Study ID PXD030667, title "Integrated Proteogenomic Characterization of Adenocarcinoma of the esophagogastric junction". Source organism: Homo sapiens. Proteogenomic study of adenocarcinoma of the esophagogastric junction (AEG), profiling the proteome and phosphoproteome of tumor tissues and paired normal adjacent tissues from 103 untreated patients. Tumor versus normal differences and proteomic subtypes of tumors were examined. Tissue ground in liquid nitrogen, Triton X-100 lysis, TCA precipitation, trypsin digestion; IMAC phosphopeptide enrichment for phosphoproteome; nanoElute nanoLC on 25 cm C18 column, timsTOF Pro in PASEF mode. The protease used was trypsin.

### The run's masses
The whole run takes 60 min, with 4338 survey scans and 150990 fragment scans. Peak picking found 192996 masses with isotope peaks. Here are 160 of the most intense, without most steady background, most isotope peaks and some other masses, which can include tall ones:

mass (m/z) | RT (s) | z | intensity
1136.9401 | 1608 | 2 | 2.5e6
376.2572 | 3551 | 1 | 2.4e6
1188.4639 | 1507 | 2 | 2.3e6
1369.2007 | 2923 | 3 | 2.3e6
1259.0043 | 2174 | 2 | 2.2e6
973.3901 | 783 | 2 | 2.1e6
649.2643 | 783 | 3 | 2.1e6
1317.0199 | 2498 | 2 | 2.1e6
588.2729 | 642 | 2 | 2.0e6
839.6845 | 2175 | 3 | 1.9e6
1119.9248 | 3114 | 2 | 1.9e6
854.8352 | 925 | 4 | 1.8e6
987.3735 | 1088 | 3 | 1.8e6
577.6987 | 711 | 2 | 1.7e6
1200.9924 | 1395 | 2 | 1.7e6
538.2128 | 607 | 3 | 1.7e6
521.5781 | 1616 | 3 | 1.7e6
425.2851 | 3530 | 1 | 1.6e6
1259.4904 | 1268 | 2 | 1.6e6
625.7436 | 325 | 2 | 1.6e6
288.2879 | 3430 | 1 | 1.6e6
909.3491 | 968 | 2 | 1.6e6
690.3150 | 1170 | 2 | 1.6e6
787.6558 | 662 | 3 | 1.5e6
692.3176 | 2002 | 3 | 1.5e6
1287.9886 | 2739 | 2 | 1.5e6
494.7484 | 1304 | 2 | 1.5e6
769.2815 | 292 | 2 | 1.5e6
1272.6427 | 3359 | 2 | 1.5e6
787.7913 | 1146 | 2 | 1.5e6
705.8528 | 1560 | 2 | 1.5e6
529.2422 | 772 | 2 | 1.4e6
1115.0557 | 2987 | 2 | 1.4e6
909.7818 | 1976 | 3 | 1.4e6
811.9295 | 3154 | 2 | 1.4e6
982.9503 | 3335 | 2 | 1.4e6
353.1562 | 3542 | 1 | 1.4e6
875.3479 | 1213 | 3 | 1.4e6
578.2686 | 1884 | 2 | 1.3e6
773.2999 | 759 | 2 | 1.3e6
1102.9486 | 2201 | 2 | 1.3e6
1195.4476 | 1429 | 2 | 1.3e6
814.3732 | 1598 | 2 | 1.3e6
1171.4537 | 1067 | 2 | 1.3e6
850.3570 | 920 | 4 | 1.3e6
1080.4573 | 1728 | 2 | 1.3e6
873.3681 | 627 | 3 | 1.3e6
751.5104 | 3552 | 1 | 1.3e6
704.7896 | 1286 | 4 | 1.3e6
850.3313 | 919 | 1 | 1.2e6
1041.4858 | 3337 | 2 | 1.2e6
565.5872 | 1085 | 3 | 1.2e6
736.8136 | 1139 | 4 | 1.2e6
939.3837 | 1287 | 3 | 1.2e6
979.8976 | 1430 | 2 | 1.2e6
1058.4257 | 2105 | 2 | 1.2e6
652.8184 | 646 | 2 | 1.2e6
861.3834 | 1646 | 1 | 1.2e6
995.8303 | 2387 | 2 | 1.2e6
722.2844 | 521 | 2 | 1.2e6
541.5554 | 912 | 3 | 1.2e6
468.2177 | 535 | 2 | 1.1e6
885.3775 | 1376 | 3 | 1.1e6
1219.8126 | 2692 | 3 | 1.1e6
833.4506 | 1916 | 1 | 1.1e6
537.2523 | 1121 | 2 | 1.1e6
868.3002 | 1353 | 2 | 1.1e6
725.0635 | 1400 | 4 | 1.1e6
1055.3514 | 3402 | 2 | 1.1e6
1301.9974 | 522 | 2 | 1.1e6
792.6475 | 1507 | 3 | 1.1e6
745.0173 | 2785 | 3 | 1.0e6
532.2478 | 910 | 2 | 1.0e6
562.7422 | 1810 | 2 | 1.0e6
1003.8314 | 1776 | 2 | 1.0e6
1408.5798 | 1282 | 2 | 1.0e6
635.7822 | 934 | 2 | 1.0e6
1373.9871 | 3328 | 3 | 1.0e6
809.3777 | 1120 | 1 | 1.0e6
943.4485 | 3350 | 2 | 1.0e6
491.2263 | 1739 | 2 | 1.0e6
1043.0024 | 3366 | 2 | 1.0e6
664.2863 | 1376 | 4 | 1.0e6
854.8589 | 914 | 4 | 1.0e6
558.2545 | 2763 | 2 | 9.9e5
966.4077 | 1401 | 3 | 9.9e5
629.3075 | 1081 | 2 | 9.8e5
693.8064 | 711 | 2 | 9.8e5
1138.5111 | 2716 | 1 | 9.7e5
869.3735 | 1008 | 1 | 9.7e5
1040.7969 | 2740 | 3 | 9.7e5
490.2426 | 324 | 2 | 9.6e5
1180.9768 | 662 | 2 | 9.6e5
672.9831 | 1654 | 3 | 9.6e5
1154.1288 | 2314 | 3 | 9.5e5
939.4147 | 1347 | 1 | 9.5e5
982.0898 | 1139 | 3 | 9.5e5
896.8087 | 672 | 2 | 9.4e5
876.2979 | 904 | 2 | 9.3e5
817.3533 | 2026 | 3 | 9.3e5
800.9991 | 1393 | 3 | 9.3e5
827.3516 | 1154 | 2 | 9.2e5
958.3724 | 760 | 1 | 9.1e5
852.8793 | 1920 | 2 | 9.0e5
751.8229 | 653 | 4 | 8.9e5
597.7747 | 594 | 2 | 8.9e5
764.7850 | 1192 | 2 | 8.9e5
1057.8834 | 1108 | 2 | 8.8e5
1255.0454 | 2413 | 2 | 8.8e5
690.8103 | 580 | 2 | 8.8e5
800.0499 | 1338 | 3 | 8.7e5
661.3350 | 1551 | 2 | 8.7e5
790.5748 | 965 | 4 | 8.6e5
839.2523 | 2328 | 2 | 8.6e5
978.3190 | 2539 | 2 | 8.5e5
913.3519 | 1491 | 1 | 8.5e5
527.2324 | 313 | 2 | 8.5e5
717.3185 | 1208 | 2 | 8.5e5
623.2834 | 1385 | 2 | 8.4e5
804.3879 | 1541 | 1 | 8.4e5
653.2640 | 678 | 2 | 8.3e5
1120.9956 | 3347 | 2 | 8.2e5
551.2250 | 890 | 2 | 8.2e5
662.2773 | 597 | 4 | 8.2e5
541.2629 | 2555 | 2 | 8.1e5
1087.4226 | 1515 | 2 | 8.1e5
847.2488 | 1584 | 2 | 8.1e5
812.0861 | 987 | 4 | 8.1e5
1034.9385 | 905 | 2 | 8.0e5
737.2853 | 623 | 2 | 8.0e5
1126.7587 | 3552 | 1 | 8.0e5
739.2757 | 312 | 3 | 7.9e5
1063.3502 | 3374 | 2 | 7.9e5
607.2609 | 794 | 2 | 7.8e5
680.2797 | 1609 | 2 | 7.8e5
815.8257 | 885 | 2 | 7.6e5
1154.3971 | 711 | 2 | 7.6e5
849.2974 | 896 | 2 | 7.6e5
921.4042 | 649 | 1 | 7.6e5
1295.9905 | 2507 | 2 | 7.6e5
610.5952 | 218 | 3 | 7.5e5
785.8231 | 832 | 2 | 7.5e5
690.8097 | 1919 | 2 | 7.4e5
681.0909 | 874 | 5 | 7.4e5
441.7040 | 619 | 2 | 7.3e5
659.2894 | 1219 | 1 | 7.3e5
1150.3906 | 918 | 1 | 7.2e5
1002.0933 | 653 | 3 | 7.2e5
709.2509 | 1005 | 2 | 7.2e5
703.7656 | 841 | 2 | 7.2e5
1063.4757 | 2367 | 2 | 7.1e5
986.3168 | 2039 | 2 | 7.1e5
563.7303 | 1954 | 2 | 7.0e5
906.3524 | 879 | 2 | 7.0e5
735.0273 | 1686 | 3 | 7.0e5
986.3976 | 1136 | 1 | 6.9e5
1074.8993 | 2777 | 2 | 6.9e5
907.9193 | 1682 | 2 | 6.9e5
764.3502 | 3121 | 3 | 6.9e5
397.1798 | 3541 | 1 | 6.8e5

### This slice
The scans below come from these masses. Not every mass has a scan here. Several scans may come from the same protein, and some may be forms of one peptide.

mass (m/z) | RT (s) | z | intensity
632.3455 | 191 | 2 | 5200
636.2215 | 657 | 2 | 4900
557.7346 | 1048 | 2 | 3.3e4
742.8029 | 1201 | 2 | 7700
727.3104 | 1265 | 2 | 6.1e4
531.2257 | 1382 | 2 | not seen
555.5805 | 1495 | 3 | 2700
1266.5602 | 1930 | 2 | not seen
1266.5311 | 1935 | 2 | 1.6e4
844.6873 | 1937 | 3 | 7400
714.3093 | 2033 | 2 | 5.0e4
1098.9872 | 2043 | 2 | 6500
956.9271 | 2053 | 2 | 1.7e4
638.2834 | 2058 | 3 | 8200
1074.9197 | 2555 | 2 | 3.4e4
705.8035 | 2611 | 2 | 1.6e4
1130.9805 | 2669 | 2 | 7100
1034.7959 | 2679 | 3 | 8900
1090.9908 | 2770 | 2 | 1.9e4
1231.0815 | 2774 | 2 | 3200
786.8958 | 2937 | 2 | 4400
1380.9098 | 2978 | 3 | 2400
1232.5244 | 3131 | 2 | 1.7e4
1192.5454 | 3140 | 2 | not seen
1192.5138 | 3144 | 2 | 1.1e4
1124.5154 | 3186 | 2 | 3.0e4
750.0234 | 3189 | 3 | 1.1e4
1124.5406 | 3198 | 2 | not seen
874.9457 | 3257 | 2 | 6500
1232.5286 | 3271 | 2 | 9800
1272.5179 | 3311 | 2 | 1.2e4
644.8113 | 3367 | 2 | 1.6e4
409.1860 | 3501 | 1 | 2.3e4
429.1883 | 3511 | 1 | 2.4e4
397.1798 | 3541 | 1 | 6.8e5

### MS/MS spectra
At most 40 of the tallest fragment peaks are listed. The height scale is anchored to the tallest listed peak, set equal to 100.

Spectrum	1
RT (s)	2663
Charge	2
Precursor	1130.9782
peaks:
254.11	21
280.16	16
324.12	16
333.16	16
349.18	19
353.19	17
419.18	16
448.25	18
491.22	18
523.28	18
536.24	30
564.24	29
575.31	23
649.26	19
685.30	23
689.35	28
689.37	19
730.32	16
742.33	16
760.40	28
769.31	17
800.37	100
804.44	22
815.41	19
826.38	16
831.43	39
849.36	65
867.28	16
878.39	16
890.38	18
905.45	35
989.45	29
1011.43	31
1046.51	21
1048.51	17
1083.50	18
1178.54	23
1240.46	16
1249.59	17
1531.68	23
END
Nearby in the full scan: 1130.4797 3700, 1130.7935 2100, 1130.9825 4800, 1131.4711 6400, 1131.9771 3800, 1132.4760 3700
Candidates:
* VSS[Phospho]PLPS[Phospho]PSAMTDAANSQAAAK - 65%
* VS[Phospho]SPLPS[Phospho]PSAMTDAANSQAAAK - 20%
The site of the modification is ambiguous.
Fragment assignments (first sequence): b4-98 353.19, a5 536.24, b5 564.24, y6 575.31, y7 689.35, b7-98 730.32, y8 760.40, y17-98(2+) 800.37, y9 831.43, y17(2+) 849.36, y19-98(2+) 905.45, y12 1178.54, y13 1249.59

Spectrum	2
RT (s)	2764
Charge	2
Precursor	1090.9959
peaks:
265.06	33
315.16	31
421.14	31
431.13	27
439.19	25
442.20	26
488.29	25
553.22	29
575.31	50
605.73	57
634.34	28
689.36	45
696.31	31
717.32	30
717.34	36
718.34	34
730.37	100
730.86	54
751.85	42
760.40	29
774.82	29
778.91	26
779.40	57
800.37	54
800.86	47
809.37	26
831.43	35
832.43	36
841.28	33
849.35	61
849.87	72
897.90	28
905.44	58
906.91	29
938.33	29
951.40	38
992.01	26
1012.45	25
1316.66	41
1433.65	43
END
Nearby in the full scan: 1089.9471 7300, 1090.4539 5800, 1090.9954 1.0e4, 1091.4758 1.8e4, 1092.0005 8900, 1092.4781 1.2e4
Candidates:
* VSSPLPS[Phospho]PSAMTDAANSQAAAK - 85%
Fragment assignments: y6 575.31, y7 689.36, y15(2+) 717.34, y16-98(2+) 751.85, y8 760.40, y17-98(2+) 800.37, y9 831.43, y9 M+1 832.43, y17(2+) 849.35, y19-98(2+) 905.44, y15 1433.65

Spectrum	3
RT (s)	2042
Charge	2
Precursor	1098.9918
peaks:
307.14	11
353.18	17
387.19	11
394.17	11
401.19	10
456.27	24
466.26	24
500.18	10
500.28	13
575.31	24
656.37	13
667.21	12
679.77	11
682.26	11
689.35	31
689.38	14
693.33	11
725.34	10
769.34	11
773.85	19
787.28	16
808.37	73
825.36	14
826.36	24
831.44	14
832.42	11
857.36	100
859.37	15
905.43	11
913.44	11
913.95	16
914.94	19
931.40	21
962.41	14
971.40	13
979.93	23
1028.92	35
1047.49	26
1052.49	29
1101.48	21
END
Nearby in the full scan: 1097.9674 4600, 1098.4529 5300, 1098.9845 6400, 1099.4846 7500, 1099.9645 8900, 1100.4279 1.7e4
Against scan 2, the neutral mass is about 15.99 Da heavier. Recurring here: that scan's y6, y7 and y9. Shifted by that mass, divided by the ion's charge: scan 2's y15(2+) to 725.34, y17(2+) to 857.36.
Candidates:
* VSSPLPS[Phospho]PSAM[Oxidation]TDAANSQAAAK - 80%
* VSSPLPSPS[Phospho]AM[Oxidation]TDAANSQAAAK - 10%
The site of the modification is ambiguous.
Fragment assignments (first sequence): b4-18 353.18, b5-18 466.26, y6 575.31, int PS[Phospho]PSAM[Oxidation] 667.21, y7 689.35, y15-64(2+) 693.33, y15(2+) 725.34, y17-98(2+) 808.37, y17-64(2+) 825.36, y9 831.44, y17(2+) 857.36, y19-98(2+) 913.44, y19-98(2+) M+1 913.95, y19(2+) 962.41, y11 1047.49, b11-98 1052.49

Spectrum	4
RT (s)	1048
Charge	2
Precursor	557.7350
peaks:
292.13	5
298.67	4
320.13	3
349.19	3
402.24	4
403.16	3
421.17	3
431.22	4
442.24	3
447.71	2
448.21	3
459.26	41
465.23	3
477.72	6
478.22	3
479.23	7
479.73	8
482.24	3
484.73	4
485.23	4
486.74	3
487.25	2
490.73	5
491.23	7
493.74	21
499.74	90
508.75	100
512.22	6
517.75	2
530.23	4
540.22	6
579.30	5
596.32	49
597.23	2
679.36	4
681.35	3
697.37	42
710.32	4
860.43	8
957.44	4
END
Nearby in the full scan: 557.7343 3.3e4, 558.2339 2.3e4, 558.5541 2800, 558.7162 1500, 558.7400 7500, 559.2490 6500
Candidates:
* SS[Phospho]YTHGLNR - 75%
* S[Phospho]SYTHGLNR - 20%
The site of the modification is ambiguous.
Fragment assignments (first sequence): y5(2+) 298.67, b3-98 320.13, y6(2+) 349.19, y3 402.24, b4-98 421.17, y4-17 442.24, y4 459.26, y8-98(2+) 465.23, precursor-98(2+) 508.75, y5-17 579.30, y5 596.32, y6-18 679.36, y6 697.37, y7 860.43

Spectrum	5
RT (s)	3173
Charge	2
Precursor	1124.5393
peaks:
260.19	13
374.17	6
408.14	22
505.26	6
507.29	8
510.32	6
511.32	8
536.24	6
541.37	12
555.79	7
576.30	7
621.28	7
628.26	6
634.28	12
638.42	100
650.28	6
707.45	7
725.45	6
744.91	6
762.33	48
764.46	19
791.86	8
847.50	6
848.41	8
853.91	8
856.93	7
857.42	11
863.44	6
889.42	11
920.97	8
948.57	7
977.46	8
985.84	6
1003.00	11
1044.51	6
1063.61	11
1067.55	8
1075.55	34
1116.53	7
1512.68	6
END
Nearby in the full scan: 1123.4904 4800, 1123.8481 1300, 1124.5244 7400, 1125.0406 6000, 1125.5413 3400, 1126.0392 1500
Candidates:
* YEDKPEPEVDALGS[Phospho]PPALLK - 99%
Fragment assignments: y2 260.19, b3 408.14, b4 536.24, y5 541.37, y6 638.42, y7-98 707.45, b6 762.33, y8-98 764.46, y16-17(2+) 848.41, b16-98(2+) 853.91, y16(2+) 856.93, b17-98(2+) 889.42, y17(2+) 920.97, y10-98 948.57, y11-98 1063.61, precursor-98(2+) 1075.55, b14-98 1512.68

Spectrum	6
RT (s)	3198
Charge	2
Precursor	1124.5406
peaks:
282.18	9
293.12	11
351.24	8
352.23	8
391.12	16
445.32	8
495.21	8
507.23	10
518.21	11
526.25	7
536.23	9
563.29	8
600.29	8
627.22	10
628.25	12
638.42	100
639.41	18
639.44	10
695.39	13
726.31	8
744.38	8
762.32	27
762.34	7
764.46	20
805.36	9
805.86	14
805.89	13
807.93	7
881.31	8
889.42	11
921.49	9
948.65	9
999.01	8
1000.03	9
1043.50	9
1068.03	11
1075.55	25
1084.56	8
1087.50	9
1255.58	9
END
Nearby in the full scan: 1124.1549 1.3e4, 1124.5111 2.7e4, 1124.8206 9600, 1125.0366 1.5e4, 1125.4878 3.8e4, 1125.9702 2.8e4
Same precursor as scan 5 and at about the same time. Shared peaks include that scan's b4, b6 and y6.
Candidates:
* YEDKPEPEVDALGS[Phospho]PPALLK - 90%
Fragment assignments: b4 536.23, y6 638.42, b6 762.32, y8-98 764.46, b15-98(2+) 805.36, y16-98(2+) 807.93, b17-98(2+) 889.42, precursor-98(2+) 1075.55, b9 1087.50

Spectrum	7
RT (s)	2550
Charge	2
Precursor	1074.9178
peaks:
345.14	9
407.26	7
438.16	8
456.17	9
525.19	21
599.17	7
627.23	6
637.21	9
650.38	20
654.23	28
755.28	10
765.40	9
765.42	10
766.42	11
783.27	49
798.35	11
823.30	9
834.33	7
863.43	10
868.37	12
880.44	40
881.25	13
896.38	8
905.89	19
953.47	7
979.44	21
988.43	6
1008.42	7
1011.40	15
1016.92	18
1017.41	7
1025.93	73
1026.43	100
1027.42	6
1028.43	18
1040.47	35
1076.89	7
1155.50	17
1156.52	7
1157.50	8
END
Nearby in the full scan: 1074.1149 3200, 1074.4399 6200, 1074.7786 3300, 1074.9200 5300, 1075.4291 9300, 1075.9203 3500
Candidates: no peptide assigned

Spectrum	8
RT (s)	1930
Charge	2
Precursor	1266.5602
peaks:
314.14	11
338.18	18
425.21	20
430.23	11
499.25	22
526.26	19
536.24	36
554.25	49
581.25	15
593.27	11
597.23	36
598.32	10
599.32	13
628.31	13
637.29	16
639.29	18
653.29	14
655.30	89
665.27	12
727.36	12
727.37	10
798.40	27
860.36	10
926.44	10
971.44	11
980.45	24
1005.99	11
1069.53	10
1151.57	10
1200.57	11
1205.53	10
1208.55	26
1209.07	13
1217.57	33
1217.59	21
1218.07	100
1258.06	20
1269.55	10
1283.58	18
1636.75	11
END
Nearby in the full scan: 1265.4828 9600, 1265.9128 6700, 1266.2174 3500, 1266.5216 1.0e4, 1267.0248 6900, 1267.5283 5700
Candidates:
* SHISETPLDSESPQQAEVS[Phospho]PDAK - 99%
Fragment assignments: int ESP 314.14, b3 338.18, b4 425.21, y4 430.23, y5-98 499.25, a5 526.26, b5-18 536.24, b5 554.25, y5 597.23, y6-98 598.32, b6-18 637.29, b6 655.30, y7-98 727.37, y8-98 798.40, y9-98 926.44, b9 980.45, y11-98 1151.57, precursor-98(2+) 1217.57, precursor-17(2+) 1258.06, b12 1283.58, b15 1636.75

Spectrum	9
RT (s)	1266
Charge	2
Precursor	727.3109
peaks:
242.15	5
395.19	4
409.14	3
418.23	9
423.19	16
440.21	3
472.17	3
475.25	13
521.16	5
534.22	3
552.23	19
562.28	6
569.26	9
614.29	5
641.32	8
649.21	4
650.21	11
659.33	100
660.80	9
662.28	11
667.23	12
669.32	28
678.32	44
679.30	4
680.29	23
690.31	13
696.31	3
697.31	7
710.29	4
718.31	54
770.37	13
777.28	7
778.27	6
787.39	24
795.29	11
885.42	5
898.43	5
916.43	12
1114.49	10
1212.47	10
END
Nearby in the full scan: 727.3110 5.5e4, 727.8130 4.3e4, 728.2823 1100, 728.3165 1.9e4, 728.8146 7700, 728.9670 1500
Candidates: unidentified

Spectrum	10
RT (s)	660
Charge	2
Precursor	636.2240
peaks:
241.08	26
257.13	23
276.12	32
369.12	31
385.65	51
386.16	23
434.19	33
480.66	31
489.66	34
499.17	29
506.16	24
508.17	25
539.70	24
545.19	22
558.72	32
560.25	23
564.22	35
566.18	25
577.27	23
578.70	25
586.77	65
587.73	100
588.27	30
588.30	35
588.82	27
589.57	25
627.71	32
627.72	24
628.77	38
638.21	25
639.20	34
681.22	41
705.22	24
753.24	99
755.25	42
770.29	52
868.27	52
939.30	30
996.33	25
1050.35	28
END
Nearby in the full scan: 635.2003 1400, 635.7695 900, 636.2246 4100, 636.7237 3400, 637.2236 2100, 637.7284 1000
Candidates:
* T[Phospho]PSASNDDQQE - 55%
* TPS[Phospho]ASNDDQQE - 15%
* TPSAS[Phospho]NDDQQE - 15%
The site of the modification is ambiguous.
Fragment assignments (first sequence): y2 276.12, y3-18 386.16, b5-18 506.16, precursor-17(2+) 627.71, b6 638.21, b7 753.24, b8-98 770.29, b8 868.27, b9 996.33

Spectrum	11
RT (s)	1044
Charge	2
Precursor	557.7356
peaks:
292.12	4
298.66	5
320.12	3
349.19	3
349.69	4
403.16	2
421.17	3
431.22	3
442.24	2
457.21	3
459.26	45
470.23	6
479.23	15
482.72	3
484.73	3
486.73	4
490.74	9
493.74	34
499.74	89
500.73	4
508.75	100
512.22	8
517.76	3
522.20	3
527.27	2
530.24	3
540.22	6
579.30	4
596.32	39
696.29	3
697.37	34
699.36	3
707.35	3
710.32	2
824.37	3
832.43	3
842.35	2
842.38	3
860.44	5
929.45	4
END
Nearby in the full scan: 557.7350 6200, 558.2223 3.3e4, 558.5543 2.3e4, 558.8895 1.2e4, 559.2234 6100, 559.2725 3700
Candidates:
* S[Phospho]SYTHGLNR - 60%
* SS[Phospho]YTHGLNR - 35%
The site of the modification is ambiguous.
Fragment assignments (first sequence): y5(2+) 298.66, b3-98 320.12, y6(2+) 349.19, b4-98 421.17, y4-17 442.24, y4 459.26, precursor-98(2+) 508.75, y5-17 579.30, y5 596.32, y6 697.37, b8-98 842.38, y7 860.44, y8-18 929.45

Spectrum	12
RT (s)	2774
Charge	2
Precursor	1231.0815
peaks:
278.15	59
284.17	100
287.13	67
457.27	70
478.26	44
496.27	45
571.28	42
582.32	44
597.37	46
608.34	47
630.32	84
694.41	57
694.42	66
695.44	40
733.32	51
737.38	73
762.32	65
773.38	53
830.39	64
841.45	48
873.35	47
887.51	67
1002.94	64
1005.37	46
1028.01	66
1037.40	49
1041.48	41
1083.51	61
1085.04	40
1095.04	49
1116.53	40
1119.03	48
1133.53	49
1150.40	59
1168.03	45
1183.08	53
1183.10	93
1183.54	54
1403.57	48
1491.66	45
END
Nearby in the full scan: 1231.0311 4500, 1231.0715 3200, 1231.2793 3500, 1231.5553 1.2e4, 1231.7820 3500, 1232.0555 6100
Candidates:
* LTLEGLEEDDDDRVS[Phospho]PTVLHK - 55%
* LT[Phospho]LEGLEEDDDDRVSPTVLHK - 5%
The site of the modification is ambiguous.
Fragment assignments (first sequence): y2 284.17, b4 457.27, b5-18 496.27, y5 597.37, y6 694.42, y17(2+) 1002.94

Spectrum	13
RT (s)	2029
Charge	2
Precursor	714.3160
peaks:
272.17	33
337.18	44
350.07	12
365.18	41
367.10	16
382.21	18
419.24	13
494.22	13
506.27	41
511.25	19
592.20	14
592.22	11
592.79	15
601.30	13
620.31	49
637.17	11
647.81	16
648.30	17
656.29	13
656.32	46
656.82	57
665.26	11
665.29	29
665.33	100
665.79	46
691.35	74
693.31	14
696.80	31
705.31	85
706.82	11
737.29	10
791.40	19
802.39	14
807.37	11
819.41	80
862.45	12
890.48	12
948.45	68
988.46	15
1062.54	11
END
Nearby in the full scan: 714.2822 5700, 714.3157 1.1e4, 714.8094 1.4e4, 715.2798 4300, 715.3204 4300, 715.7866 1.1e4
Candidates:
* QAS[Phospho]LEQANSFPR - 99%
Fragment assignments: y2 272.17, b3-17 350.07, b3 367.10, b4-98 382.21, y3 419.24, y4 506.27, b5-98 511.25, b5-17 592.20, y11-98(2+) 601.30, y5 620.31, precursor-98(2+) 665.33, y6 691.35, precursor-18(2+) 705.31, b6 737.29, y7-17 802.39, y7 819.41, y8 948.45

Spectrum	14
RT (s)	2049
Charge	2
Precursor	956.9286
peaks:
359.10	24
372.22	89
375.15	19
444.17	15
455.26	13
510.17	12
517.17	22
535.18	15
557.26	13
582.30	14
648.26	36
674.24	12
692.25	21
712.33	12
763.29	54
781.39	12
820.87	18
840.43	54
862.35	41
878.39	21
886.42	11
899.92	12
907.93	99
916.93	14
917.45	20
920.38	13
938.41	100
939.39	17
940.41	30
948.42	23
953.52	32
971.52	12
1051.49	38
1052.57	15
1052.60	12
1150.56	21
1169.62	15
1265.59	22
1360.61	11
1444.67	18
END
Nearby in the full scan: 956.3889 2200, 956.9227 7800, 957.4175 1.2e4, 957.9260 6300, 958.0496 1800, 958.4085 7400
Candidates:
* ASDTC[Carbamidomethyl]LDVIGGRDT[Phospho]PGAK - 90%
Fragment assignments: y4 372.22, b4 375.15, y5-98 455.26, int GRDT[Phospho] 510.17, b5-18 517.17, b5 535.18, b6 648.26, b7 763.29, y9-98 840.43, b8 862.35, precursor-98(2+) 907.93, y9-18 920.38, y9 938.41, precursor-17(2+) 948.42, y10-98 953.52, y10 1051.49, y11-98 1052.60, y11 1150.56, y12 1265.59, b13 1360.61

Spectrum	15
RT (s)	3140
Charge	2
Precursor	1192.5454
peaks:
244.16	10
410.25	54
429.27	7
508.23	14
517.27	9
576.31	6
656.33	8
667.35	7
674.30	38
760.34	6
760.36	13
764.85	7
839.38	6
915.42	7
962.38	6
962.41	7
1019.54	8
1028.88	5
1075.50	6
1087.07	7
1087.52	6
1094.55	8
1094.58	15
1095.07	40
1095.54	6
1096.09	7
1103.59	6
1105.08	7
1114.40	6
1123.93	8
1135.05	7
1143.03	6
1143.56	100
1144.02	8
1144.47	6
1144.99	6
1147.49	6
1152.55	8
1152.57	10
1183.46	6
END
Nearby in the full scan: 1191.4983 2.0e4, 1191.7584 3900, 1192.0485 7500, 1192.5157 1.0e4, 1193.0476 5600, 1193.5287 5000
Candidates:
* GRLT[Phospho]PS[Phospho]PDIIVLSDNEASSPR - 90%
Fragment assignments: b4-98 410.25, b4 508.23, y5 517.27, b6-98 674.30, y7 760.36, y9 962.41, y10 1075.50, precursor-98(2+) 1143.56

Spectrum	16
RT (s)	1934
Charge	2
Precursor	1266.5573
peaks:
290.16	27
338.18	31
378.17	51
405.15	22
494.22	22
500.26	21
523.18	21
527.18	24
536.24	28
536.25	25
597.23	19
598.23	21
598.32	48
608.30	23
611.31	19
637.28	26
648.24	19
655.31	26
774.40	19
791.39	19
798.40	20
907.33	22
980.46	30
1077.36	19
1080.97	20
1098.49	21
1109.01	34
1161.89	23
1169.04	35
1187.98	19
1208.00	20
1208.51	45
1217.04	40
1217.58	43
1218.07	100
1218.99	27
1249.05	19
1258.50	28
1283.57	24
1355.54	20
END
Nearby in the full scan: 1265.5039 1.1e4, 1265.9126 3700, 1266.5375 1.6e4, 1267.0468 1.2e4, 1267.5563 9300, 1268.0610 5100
Same precursor as scan 8 and at about the same time. Recurring here: scan 8's b3, b6, b9, b12 and y5.
Candidates:
* SHISETPLDSESPQQAEVS[Phospho]PDAK - 90%
Fragment assignments: b3 338.18, y5 597.23, y6-98 598.32, b6-18 637.28, b6 655.31, y8-98 798.40, b9 980.46, b21-98(2+) 1109.01, precursor-98(2+) 1217.58, b12 1283.57

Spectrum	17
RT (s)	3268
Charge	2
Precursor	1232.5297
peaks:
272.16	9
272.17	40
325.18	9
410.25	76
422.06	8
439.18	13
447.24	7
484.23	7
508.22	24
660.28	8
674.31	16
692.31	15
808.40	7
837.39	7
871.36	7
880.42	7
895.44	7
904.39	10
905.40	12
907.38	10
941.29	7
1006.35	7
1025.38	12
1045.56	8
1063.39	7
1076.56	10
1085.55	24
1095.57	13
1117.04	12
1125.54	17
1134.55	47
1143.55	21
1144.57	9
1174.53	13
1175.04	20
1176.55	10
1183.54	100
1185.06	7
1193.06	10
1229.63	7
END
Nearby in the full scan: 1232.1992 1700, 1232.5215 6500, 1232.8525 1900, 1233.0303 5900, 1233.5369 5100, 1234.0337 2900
Candidates:
* GRLT[Phospho]PSPDIIVLS[Phospho]DNEASS[Phospho]PR - 45%
* GRLT[Phospho]PSPDIIVLSDNEAS[Phospho]S[Phospho]PR - 35%
The site of the modification is ambiguous.
Fragment assignments (first sequence): y2 272.17, b4-98 410.25, y3 439.18, b4 508.22, b6-18 674.31, b6 692.31, b8 904.39, precursor-98(2+) 1183.54, b11 1229.63

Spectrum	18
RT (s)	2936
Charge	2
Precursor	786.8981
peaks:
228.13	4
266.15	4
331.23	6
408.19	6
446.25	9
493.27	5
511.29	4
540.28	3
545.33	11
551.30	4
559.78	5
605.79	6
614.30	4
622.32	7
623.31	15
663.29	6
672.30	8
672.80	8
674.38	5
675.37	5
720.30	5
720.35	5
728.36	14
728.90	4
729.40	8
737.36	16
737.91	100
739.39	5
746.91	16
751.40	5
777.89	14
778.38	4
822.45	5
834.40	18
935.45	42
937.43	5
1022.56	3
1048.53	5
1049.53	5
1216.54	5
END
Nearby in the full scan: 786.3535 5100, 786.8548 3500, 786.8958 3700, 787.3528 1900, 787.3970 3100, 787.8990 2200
Candidates:
* RS[Phospho]NLSLASLTFQR - 75%
* RSNLS[Phospho]LASLTFQR - 15%
The site of the modification is ambiguous.
Fragment assignments (first sequence): b5-98 540.28, y4 551.30, precursor-98(2+) 737.91, y6 751.40, precursor-18(2+) 777.89, precursor-17(2+) 778.38, y7 822.45, y9 1022.56

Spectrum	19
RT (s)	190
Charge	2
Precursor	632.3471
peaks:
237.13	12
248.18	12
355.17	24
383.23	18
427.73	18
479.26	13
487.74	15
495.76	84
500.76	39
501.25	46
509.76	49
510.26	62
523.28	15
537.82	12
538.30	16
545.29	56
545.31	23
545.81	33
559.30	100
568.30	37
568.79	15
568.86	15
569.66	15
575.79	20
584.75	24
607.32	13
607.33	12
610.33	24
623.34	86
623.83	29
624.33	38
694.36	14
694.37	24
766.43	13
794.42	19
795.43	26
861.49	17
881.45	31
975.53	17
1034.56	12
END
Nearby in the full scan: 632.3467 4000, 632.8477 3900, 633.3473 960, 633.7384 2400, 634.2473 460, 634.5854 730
Candidates:
* TQRIASHSHVK - 99%
Fragment assignments: y3 383.23, b9-18(2+) 500.76, b9-17(2+) 501.25, b9(2+) 509.76, b9(2+) M+1 510.26, b10(2+) 559.30, y5 607.33, precursor-18(2+) 623.34, precursor-17(2+) 623.83, precursor-17(2+) M+1 624.33, y6 694.36, a7 766.43, b7 794.42, b8 881.45

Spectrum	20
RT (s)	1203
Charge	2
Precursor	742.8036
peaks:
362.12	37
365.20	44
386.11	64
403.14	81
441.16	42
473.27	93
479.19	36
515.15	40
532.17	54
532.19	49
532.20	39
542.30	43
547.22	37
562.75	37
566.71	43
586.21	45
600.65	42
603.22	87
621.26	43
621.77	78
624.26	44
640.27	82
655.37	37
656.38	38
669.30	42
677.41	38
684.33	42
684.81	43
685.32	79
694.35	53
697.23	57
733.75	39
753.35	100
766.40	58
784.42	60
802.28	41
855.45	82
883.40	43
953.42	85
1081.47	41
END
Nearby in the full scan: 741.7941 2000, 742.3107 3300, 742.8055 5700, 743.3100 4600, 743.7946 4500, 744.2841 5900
Candidates:
* ENC[Carbamidomethyl]QAELS[Phospho]PAASK - 98%
Fragment assignments: b3-18 386.11, int NC[Carbamidomethyl]Q 403.14, y5 473.27, b4-17 515.15, b5 603.22, y11(2+) 621.26, y6 640.27, y7-98 655.37, y7 753.35, y8-98 784.42, y9-98 855.45

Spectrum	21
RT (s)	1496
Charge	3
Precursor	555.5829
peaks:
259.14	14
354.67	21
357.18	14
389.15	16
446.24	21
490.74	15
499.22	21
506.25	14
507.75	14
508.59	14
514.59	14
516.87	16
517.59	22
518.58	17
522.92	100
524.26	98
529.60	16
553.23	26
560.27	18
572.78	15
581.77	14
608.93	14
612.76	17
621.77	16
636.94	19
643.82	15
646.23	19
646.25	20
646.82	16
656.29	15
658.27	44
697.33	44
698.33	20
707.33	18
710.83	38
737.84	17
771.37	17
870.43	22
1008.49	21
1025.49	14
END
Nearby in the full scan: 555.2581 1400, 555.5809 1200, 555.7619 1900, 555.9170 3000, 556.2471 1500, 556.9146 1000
Candidates:
* S[Phospho]ESRTDLVHHFEK - 65%
* SES[Phospho]RTDLVHHFEK - 20%
* SESRT[Phospho]DLVHHFEK - 15%
The site of the modification is ambiguous.
Fragment assignments (first sequence): y7-18(2+) 446.24, precursor-98(3+) 522.92, b9(2+) 553.23, y4 560.27, b10-98(2+) 572.78, b10-18(2+) 612.76, b10(2+) 621.77, b6-98 658.27, y5 697.33, b12-98(2+) 710.83, b7-98 771.37, b8-98 870.43

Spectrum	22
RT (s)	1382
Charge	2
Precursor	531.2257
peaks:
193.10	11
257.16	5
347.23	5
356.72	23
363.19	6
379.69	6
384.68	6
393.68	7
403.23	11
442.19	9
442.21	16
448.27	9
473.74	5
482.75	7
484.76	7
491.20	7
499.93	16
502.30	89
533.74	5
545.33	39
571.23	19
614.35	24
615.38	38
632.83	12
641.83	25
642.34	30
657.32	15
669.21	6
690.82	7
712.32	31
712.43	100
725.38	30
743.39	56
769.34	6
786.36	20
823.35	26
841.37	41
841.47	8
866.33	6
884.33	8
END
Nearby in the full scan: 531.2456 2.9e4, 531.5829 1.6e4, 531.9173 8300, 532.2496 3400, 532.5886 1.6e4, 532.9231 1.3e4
Candidates:
* GYES[Phospho]PTLSK - 99%
Fragment assignments: a2 193.10, y3 347.23, y4 448.27, y5 545.33, y6-98 614.35, y6 712.32, y7-98 743.39, y7-18 823.35, y7 841.37

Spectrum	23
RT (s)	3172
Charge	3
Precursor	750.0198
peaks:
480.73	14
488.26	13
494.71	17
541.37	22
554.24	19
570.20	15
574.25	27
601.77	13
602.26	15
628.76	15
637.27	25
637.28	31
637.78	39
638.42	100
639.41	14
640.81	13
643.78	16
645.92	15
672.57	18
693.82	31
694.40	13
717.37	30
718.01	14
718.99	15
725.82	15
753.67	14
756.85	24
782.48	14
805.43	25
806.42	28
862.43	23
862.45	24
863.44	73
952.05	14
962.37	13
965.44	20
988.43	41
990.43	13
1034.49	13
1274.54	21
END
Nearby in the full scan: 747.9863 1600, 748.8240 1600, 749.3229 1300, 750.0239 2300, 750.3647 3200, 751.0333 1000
Candidates:
* YEDKPEPEVDALGS[Phospho]PPALLK - 90%
Fragment assignments: y9(2+) 488.26, b8(2+) 494.71, y5 541.37, b10(2+) 601.77, b11-17(2+) 628.76, b11(2+) 637.28, b11(2+) M+1 637.78, y6 638.42, b12(2+) 693.82, precursor-98(3+) 717.37, b14-98(2+) 756.85, y7 805.43, y8 862.45, b8 988.43, y19-17(2+) 1034.49

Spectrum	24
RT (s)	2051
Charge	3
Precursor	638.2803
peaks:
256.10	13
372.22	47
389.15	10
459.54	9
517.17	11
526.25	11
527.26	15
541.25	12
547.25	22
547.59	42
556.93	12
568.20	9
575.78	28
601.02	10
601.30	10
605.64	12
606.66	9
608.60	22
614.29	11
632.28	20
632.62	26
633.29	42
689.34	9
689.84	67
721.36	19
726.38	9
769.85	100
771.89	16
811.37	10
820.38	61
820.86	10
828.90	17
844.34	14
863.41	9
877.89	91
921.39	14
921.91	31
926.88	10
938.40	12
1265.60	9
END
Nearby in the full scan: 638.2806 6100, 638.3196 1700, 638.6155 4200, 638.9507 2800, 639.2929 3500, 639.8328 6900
Same neutral mass as scan 14, at another charge and at about the same time. Recurring here: that scan's y4, y9 and y12.
Candidates:
* ASDTC[Carbamidomethyl]LDVIGGRDT[Phospho]PGAK - 99%
Fragment assignments: y4 372.22, int C[Carbamidomethyl]LD 389.15, b5-18 517.17, y10(2+) 526.25, y15(3+) 547.25, y15(3+) M+1 547.59, y11(2+) 575.78, b12-18(2+) 614.29, precursor-18(3+) 632.28, precursor-18(3+) M+1 632.62, y12(2+) 633.29, y13(2+) 689.84, y7-98 726.38, y14(2+) 769.85, y15-18(2+) 811.37, y15(2+) 820.38, y16-98(2+) 828.90, b8-18 844.34, y16(2+) 877.89, y17(2+) 921.39, y9 938.40, y12 1265.60

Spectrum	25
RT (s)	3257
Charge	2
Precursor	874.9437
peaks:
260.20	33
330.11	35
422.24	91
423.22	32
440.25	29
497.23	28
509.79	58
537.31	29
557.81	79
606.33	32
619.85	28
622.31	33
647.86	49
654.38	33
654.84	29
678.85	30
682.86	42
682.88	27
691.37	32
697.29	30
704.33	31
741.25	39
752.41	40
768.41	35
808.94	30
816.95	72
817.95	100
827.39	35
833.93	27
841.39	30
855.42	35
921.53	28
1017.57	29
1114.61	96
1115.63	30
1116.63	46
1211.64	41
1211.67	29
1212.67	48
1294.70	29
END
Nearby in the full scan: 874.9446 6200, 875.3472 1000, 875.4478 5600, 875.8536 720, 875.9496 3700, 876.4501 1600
Candidates:
* VGLST[Phospho]PPPPAYESIIK - 85%
Fragment assignments: y2 260.20, b5-98 440.25, b6-98 537.31, y10(2+) 557.81, y11(2+) 606.33, y12-98(2+) 647.86, y13-98(2+) 691.37, y6 752.41, y9 1017.57, y10 1114.61, y11 1211.67, y12-98 1294.70

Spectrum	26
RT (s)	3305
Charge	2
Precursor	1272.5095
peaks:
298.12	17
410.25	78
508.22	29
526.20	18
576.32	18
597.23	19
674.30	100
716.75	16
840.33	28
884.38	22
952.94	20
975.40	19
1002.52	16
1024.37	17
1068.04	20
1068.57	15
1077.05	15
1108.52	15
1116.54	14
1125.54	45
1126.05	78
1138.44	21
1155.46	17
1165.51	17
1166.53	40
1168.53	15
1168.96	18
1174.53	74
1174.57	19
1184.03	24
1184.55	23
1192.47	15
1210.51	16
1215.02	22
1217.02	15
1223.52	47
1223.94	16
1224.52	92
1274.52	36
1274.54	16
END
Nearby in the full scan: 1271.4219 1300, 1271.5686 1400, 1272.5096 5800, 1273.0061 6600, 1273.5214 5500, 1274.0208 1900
Candidates:
* GRLT[Phospho]PS[Phospho]PDIIVLS[Phospho]DNEASS[Phospho]PR - 65%
* GRLT[Phospho]PS[Phospho]PDIIVLS[Phospho]DNEAS[Phospho]SPR - 15%
* GRLT[Phospho]PS[Phospho]PDIIVLSDNEAS[Phospho]S[Phospho]PR - 10%
The site of the modification is ambiguous.
Fragment assignments (first sequence): b4-98 410.25, b4 508.22, y4 526.20, y5 597.23, b6-98 674.30, y7 840.33, y9-98 1024.37, b10 1210.51, precursor-98(2+) 1223.52

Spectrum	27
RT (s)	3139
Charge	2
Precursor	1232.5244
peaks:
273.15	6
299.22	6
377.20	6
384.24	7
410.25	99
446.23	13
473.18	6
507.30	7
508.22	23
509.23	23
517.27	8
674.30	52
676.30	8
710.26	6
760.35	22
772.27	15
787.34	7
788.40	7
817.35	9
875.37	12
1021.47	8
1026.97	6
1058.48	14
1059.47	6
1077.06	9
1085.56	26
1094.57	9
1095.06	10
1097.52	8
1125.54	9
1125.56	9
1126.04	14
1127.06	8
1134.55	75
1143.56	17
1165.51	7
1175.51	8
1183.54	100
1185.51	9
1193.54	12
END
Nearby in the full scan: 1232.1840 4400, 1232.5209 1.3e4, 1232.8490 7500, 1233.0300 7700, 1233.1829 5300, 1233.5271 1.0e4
Compared with scan 15, this peptide measures about 79.96 Da heavier. Recurring here: that scan's b4, y5 and y7.
Candidates:
* GRLT[Phospho]PS[Phospho]PDIIVLS[Phospho]DNEASSPR - 85%
Fragment assignments: b4-98 410.25, y4 446.23, b5-98 507.30, b4 508.22, y5 517.27, b6-98 674.30, y7 760.35, b6 772.27, y8 875.37, precursor-98(2+) 1183.54

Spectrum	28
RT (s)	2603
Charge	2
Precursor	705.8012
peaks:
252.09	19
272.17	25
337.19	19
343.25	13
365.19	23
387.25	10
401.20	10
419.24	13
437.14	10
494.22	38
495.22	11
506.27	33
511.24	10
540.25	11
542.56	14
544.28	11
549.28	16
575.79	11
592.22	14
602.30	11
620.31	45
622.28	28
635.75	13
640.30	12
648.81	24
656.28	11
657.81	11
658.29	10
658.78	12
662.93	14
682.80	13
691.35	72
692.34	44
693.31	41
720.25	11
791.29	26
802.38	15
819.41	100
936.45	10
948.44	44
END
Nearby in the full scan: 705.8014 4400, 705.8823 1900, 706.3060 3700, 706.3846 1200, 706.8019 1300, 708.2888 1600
Relative to scan 13, this peptide measures about 17.03 Da lighter. The peaks in common include scan 13's y2, y3, y4, y5, y6, y7 and y8. Moved by the same mass: that scan's b6 to 720.25.
Candidates:
* [Gln->pyro-Glu]-QAS[Phospho]LEQANSFPR - 99%
Fragment assignments: b3-98 252.09, y2 272.17, b4-98 365.19, y7-18(2+) 401.20, y3 419.24, b5-98 494.22, y4 506.27, y5-18 602.30, y5 620.31, b6-98 622.28, y6 691.35, b7-98 693.31, b6 720.25, b7 791.29, y7-17 802.38, y7 819.41, y8 948.44

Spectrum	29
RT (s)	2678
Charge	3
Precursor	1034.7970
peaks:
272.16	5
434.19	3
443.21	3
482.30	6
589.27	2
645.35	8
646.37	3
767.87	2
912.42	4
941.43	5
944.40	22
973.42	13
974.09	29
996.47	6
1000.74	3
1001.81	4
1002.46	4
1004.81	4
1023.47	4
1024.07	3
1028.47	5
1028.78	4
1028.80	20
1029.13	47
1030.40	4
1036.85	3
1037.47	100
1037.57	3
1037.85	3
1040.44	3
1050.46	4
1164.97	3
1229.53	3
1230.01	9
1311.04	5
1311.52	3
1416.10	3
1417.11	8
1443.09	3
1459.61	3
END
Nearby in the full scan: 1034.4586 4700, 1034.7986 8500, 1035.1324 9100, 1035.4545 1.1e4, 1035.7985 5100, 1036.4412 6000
Candidates:
* ALSPIYEDDSSQEDILSSEVS[Phospho]PGHHGPR - 45%
* ALSPIYEDDSSQEDILSS[Phospho]EVSPGHHGPR - 10%
* ALSPIYEDDSSQEDILS[Phospho]SEVSPGHHGPR - 5%
The site of the modification is ambiguous.
Fragment assignments (first sequence): b3 272.16, b5 482.30, b6 645.35, y14-18(2+) 767.87, y25(3+) 944.40, y26(3+) 973.42, y9 1023.47, precursor-18(3+) 1028.78, precursor-17(3+) 1029.13, y21(2+) 1164.97, y22(2+) 1229.53, y23(2+) 1311.04, b26(2+) 1416.10, y26(2+) 1459.61

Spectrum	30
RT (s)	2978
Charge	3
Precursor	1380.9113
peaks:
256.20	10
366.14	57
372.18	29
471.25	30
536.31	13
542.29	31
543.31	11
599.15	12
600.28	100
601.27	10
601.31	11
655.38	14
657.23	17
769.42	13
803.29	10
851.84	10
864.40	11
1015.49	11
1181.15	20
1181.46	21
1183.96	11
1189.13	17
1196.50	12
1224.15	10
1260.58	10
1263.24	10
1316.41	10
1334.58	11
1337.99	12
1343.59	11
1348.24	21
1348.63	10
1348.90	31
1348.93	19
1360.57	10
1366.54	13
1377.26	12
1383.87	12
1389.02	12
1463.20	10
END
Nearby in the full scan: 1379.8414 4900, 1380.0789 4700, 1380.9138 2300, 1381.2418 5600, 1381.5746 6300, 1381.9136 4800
Candidates: unidentified

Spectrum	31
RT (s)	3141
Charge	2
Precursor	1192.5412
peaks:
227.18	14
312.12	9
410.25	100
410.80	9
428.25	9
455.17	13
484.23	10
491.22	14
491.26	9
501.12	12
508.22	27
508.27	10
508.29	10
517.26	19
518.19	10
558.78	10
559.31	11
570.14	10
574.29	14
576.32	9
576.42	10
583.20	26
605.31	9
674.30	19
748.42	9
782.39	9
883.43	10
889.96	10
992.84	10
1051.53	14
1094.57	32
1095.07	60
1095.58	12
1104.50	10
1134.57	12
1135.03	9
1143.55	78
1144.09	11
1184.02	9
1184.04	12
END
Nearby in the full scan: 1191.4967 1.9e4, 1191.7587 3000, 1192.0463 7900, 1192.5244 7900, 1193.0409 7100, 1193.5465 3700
Candidates:
* GRLT[Phospho]PS[Phospho]PDIIVLSDNEASSPR - 20%
* GRLT[Phospho]PSPDIIVLSDNEASS[Phospho]PR - 20%
* GRLT[Phospho]PSPDIIVLS[Phospho]DNEASSPR - 10%
* GRLT[Phospho]PSPDIIVLSDNEAS[Phospho]SPR - 5%
The site of the modification is ambiguous.
Fragment assignments (first sequence): b4-98 410.25, b4 508.22, y5 517.26, b6-98 674.30, y17-98(2+) 889.96, precursor-98(2+) 1143.55, precursor-17(2+) 1184.04

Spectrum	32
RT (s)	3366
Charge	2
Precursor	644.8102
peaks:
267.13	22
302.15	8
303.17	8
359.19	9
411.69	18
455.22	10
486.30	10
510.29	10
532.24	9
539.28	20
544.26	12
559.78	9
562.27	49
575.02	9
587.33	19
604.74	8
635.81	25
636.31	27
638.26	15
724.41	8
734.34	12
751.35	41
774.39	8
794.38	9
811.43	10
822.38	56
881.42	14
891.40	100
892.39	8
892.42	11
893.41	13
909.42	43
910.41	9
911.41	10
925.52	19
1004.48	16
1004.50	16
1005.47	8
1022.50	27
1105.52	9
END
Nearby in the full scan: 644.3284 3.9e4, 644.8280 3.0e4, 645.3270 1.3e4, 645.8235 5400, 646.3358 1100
Candidates:
* RSNLS[Phospho]LASLTF - 65%
* RS[Phospho]NLSLASLTF - 30%
The site of the modification is ambiguous.
Fragment assignments (first sequence): y2 267.13, b7(2+) 411.69, b10(2+) 562.27, precursor-18(2+) 635.81, precursor-17(2+) 636.31, b5 638.26, b7-98 724.41, b6 751.35, b8-98 811.43, b7 822.38, a8 881.42, b8-18 891.40, b8-17 892.39, b8 909.42, b9-18 1004.50, b9-17 1005.47, b9 1022.50

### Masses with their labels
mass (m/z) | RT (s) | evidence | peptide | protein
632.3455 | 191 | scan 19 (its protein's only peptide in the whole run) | TQRIASHSHVK | RUVBL1 (rests on one peptide)
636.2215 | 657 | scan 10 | T[Phospho]PSASNDDQQE (site uncertain) | SGTA
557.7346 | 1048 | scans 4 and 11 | SS[Phospho]YTHGLNR (site uncertain) | MYCT1
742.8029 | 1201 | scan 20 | ENC[Carbamidomethyl]QAELS[Phospho]PAASK | CRYBG3
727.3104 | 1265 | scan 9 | not assigned | -
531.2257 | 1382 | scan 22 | GYES[Phospho]PTLSK | CRYBG3
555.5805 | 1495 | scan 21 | S[Phospho]ESRTDLVHHFEK (site uncertain) | CRYBG3
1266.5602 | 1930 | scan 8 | SHISETPLDSESPQQAEVS[Phospho]PDAK | CRYBG3
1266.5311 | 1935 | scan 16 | SHISETPLDSESPQQAEVS[Phospho]PDAK | CRYBG3
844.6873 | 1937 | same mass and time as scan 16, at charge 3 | SHISETPLDSESPQQAEVS[Phospho]PDAK | CRYBG3
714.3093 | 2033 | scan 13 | QAS[Phospho]LEQANSFPR | MYCT1
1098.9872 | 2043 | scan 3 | VSSPLPS[Phospho]PSAM[Oxidation]TDAANSQAAAK (site uncertain) | GATAD2B
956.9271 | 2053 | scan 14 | ASDTC[Carbamidomethyl]LDVIGGRDT[Phospho]PGAK | CRYBG3
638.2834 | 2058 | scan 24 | ASDTC[Carbamidomethyl]LDVIGGRDT[Phospho]PGAK | CRYBG3
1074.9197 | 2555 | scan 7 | not assigned | -
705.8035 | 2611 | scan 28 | [Gln->pyro-Glu]-QAS[Phospho]LEQANSFPR | MYCT1
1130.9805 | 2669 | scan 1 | VSS[Phospho]PLPS[Phospho]PSAMTDAANSQAAAK (site uncertain) | GATAD2B
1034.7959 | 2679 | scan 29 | ALSPIYEDDSSQEDILSSEVS[Phospho]PGHHGPR (only a guess) | CRYBG3, if the peptide is right
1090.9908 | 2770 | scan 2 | VSSPLPS[Phospho]PSAMTDAANSQAAAK | GATAD2B
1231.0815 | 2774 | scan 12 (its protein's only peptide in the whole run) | LTLEGLEEDDDDRVS[Phospho]PTVLHK (uncertain) | GPCPD1, if the peptide is right (rests on one peptide)
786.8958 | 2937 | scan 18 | RS[Phospho]NLSLASLTFQR (site uncertain) | MYCT1
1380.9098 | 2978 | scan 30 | not assigned | -
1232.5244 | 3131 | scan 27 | GRLT[Phospho]PS[Phospho]PDIIVLS[Phospho]DNEASSPR | GATAD2B
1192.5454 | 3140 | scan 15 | GRLT[Phospho]PS[Phospho]PDIIVLSDNEASSPR | GATAD2B
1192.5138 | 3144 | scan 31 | GRLT[Phospho]PS[Phospho]PDIIVLSDNEASSPR (only a guess) | GATAD2B, if the peptide is right
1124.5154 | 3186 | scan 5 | YEDKPEPEVDALGS[Phospho]PPALLK | CRYBG3
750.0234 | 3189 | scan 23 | YEDKPEPEVDALGS[Phospho]PPALLK | CRYBG3
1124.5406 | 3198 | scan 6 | YEDKPEPEVDALGS[Phospho]PPALLK | CRYBG3
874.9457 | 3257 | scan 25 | VGLST[Phospho]PPPPAYESIIK | MYCT1
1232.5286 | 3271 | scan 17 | GRLT[Phospho]PSPDIIVLS[Phospho]DNEASS[Phospho]PR (only a guess) | GATAD2B, if the peptide is right
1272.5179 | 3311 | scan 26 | GRLT[Phospho]PS[Phospho]PDIIVLS[Phospho]DNEASS[Phospho]PR (site uncertain) | GATAD2B
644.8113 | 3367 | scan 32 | RSNLS[Phospho]LASLTF (site uncertain) | MYCT1
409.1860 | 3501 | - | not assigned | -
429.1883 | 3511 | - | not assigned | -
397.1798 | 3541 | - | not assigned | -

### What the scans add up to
- Scans 1, 2, 3, 15, 26 and 27: 2 peptides of Transcriptional repressor p66-beta (GATAD2B, Q8WXI9). These scans cover residues 117-137 and 332-353 of its 593 residues. Scans 17 and 31 may belong here too.
- Scans 4, 11, 13, 18, 25, 28 and 32: 5 peptides of Myc target protein 1 (MYCT1, Q8N699). These scans cover residues 114-122, 134-158 and 215-230 of its 235 residues.
- Scans 5, 6, 8, 14, 16, 20, 21, 22, 23 and 24: 6 peptides of Very large A-kinase anchor protein (CRYBG3, Q68DQ2). These scans cover residues 618-640, 905-937, 1931-1939, 2042-2054 and 2889-2906 of its 2970 residues. Scan 29 may belong here too.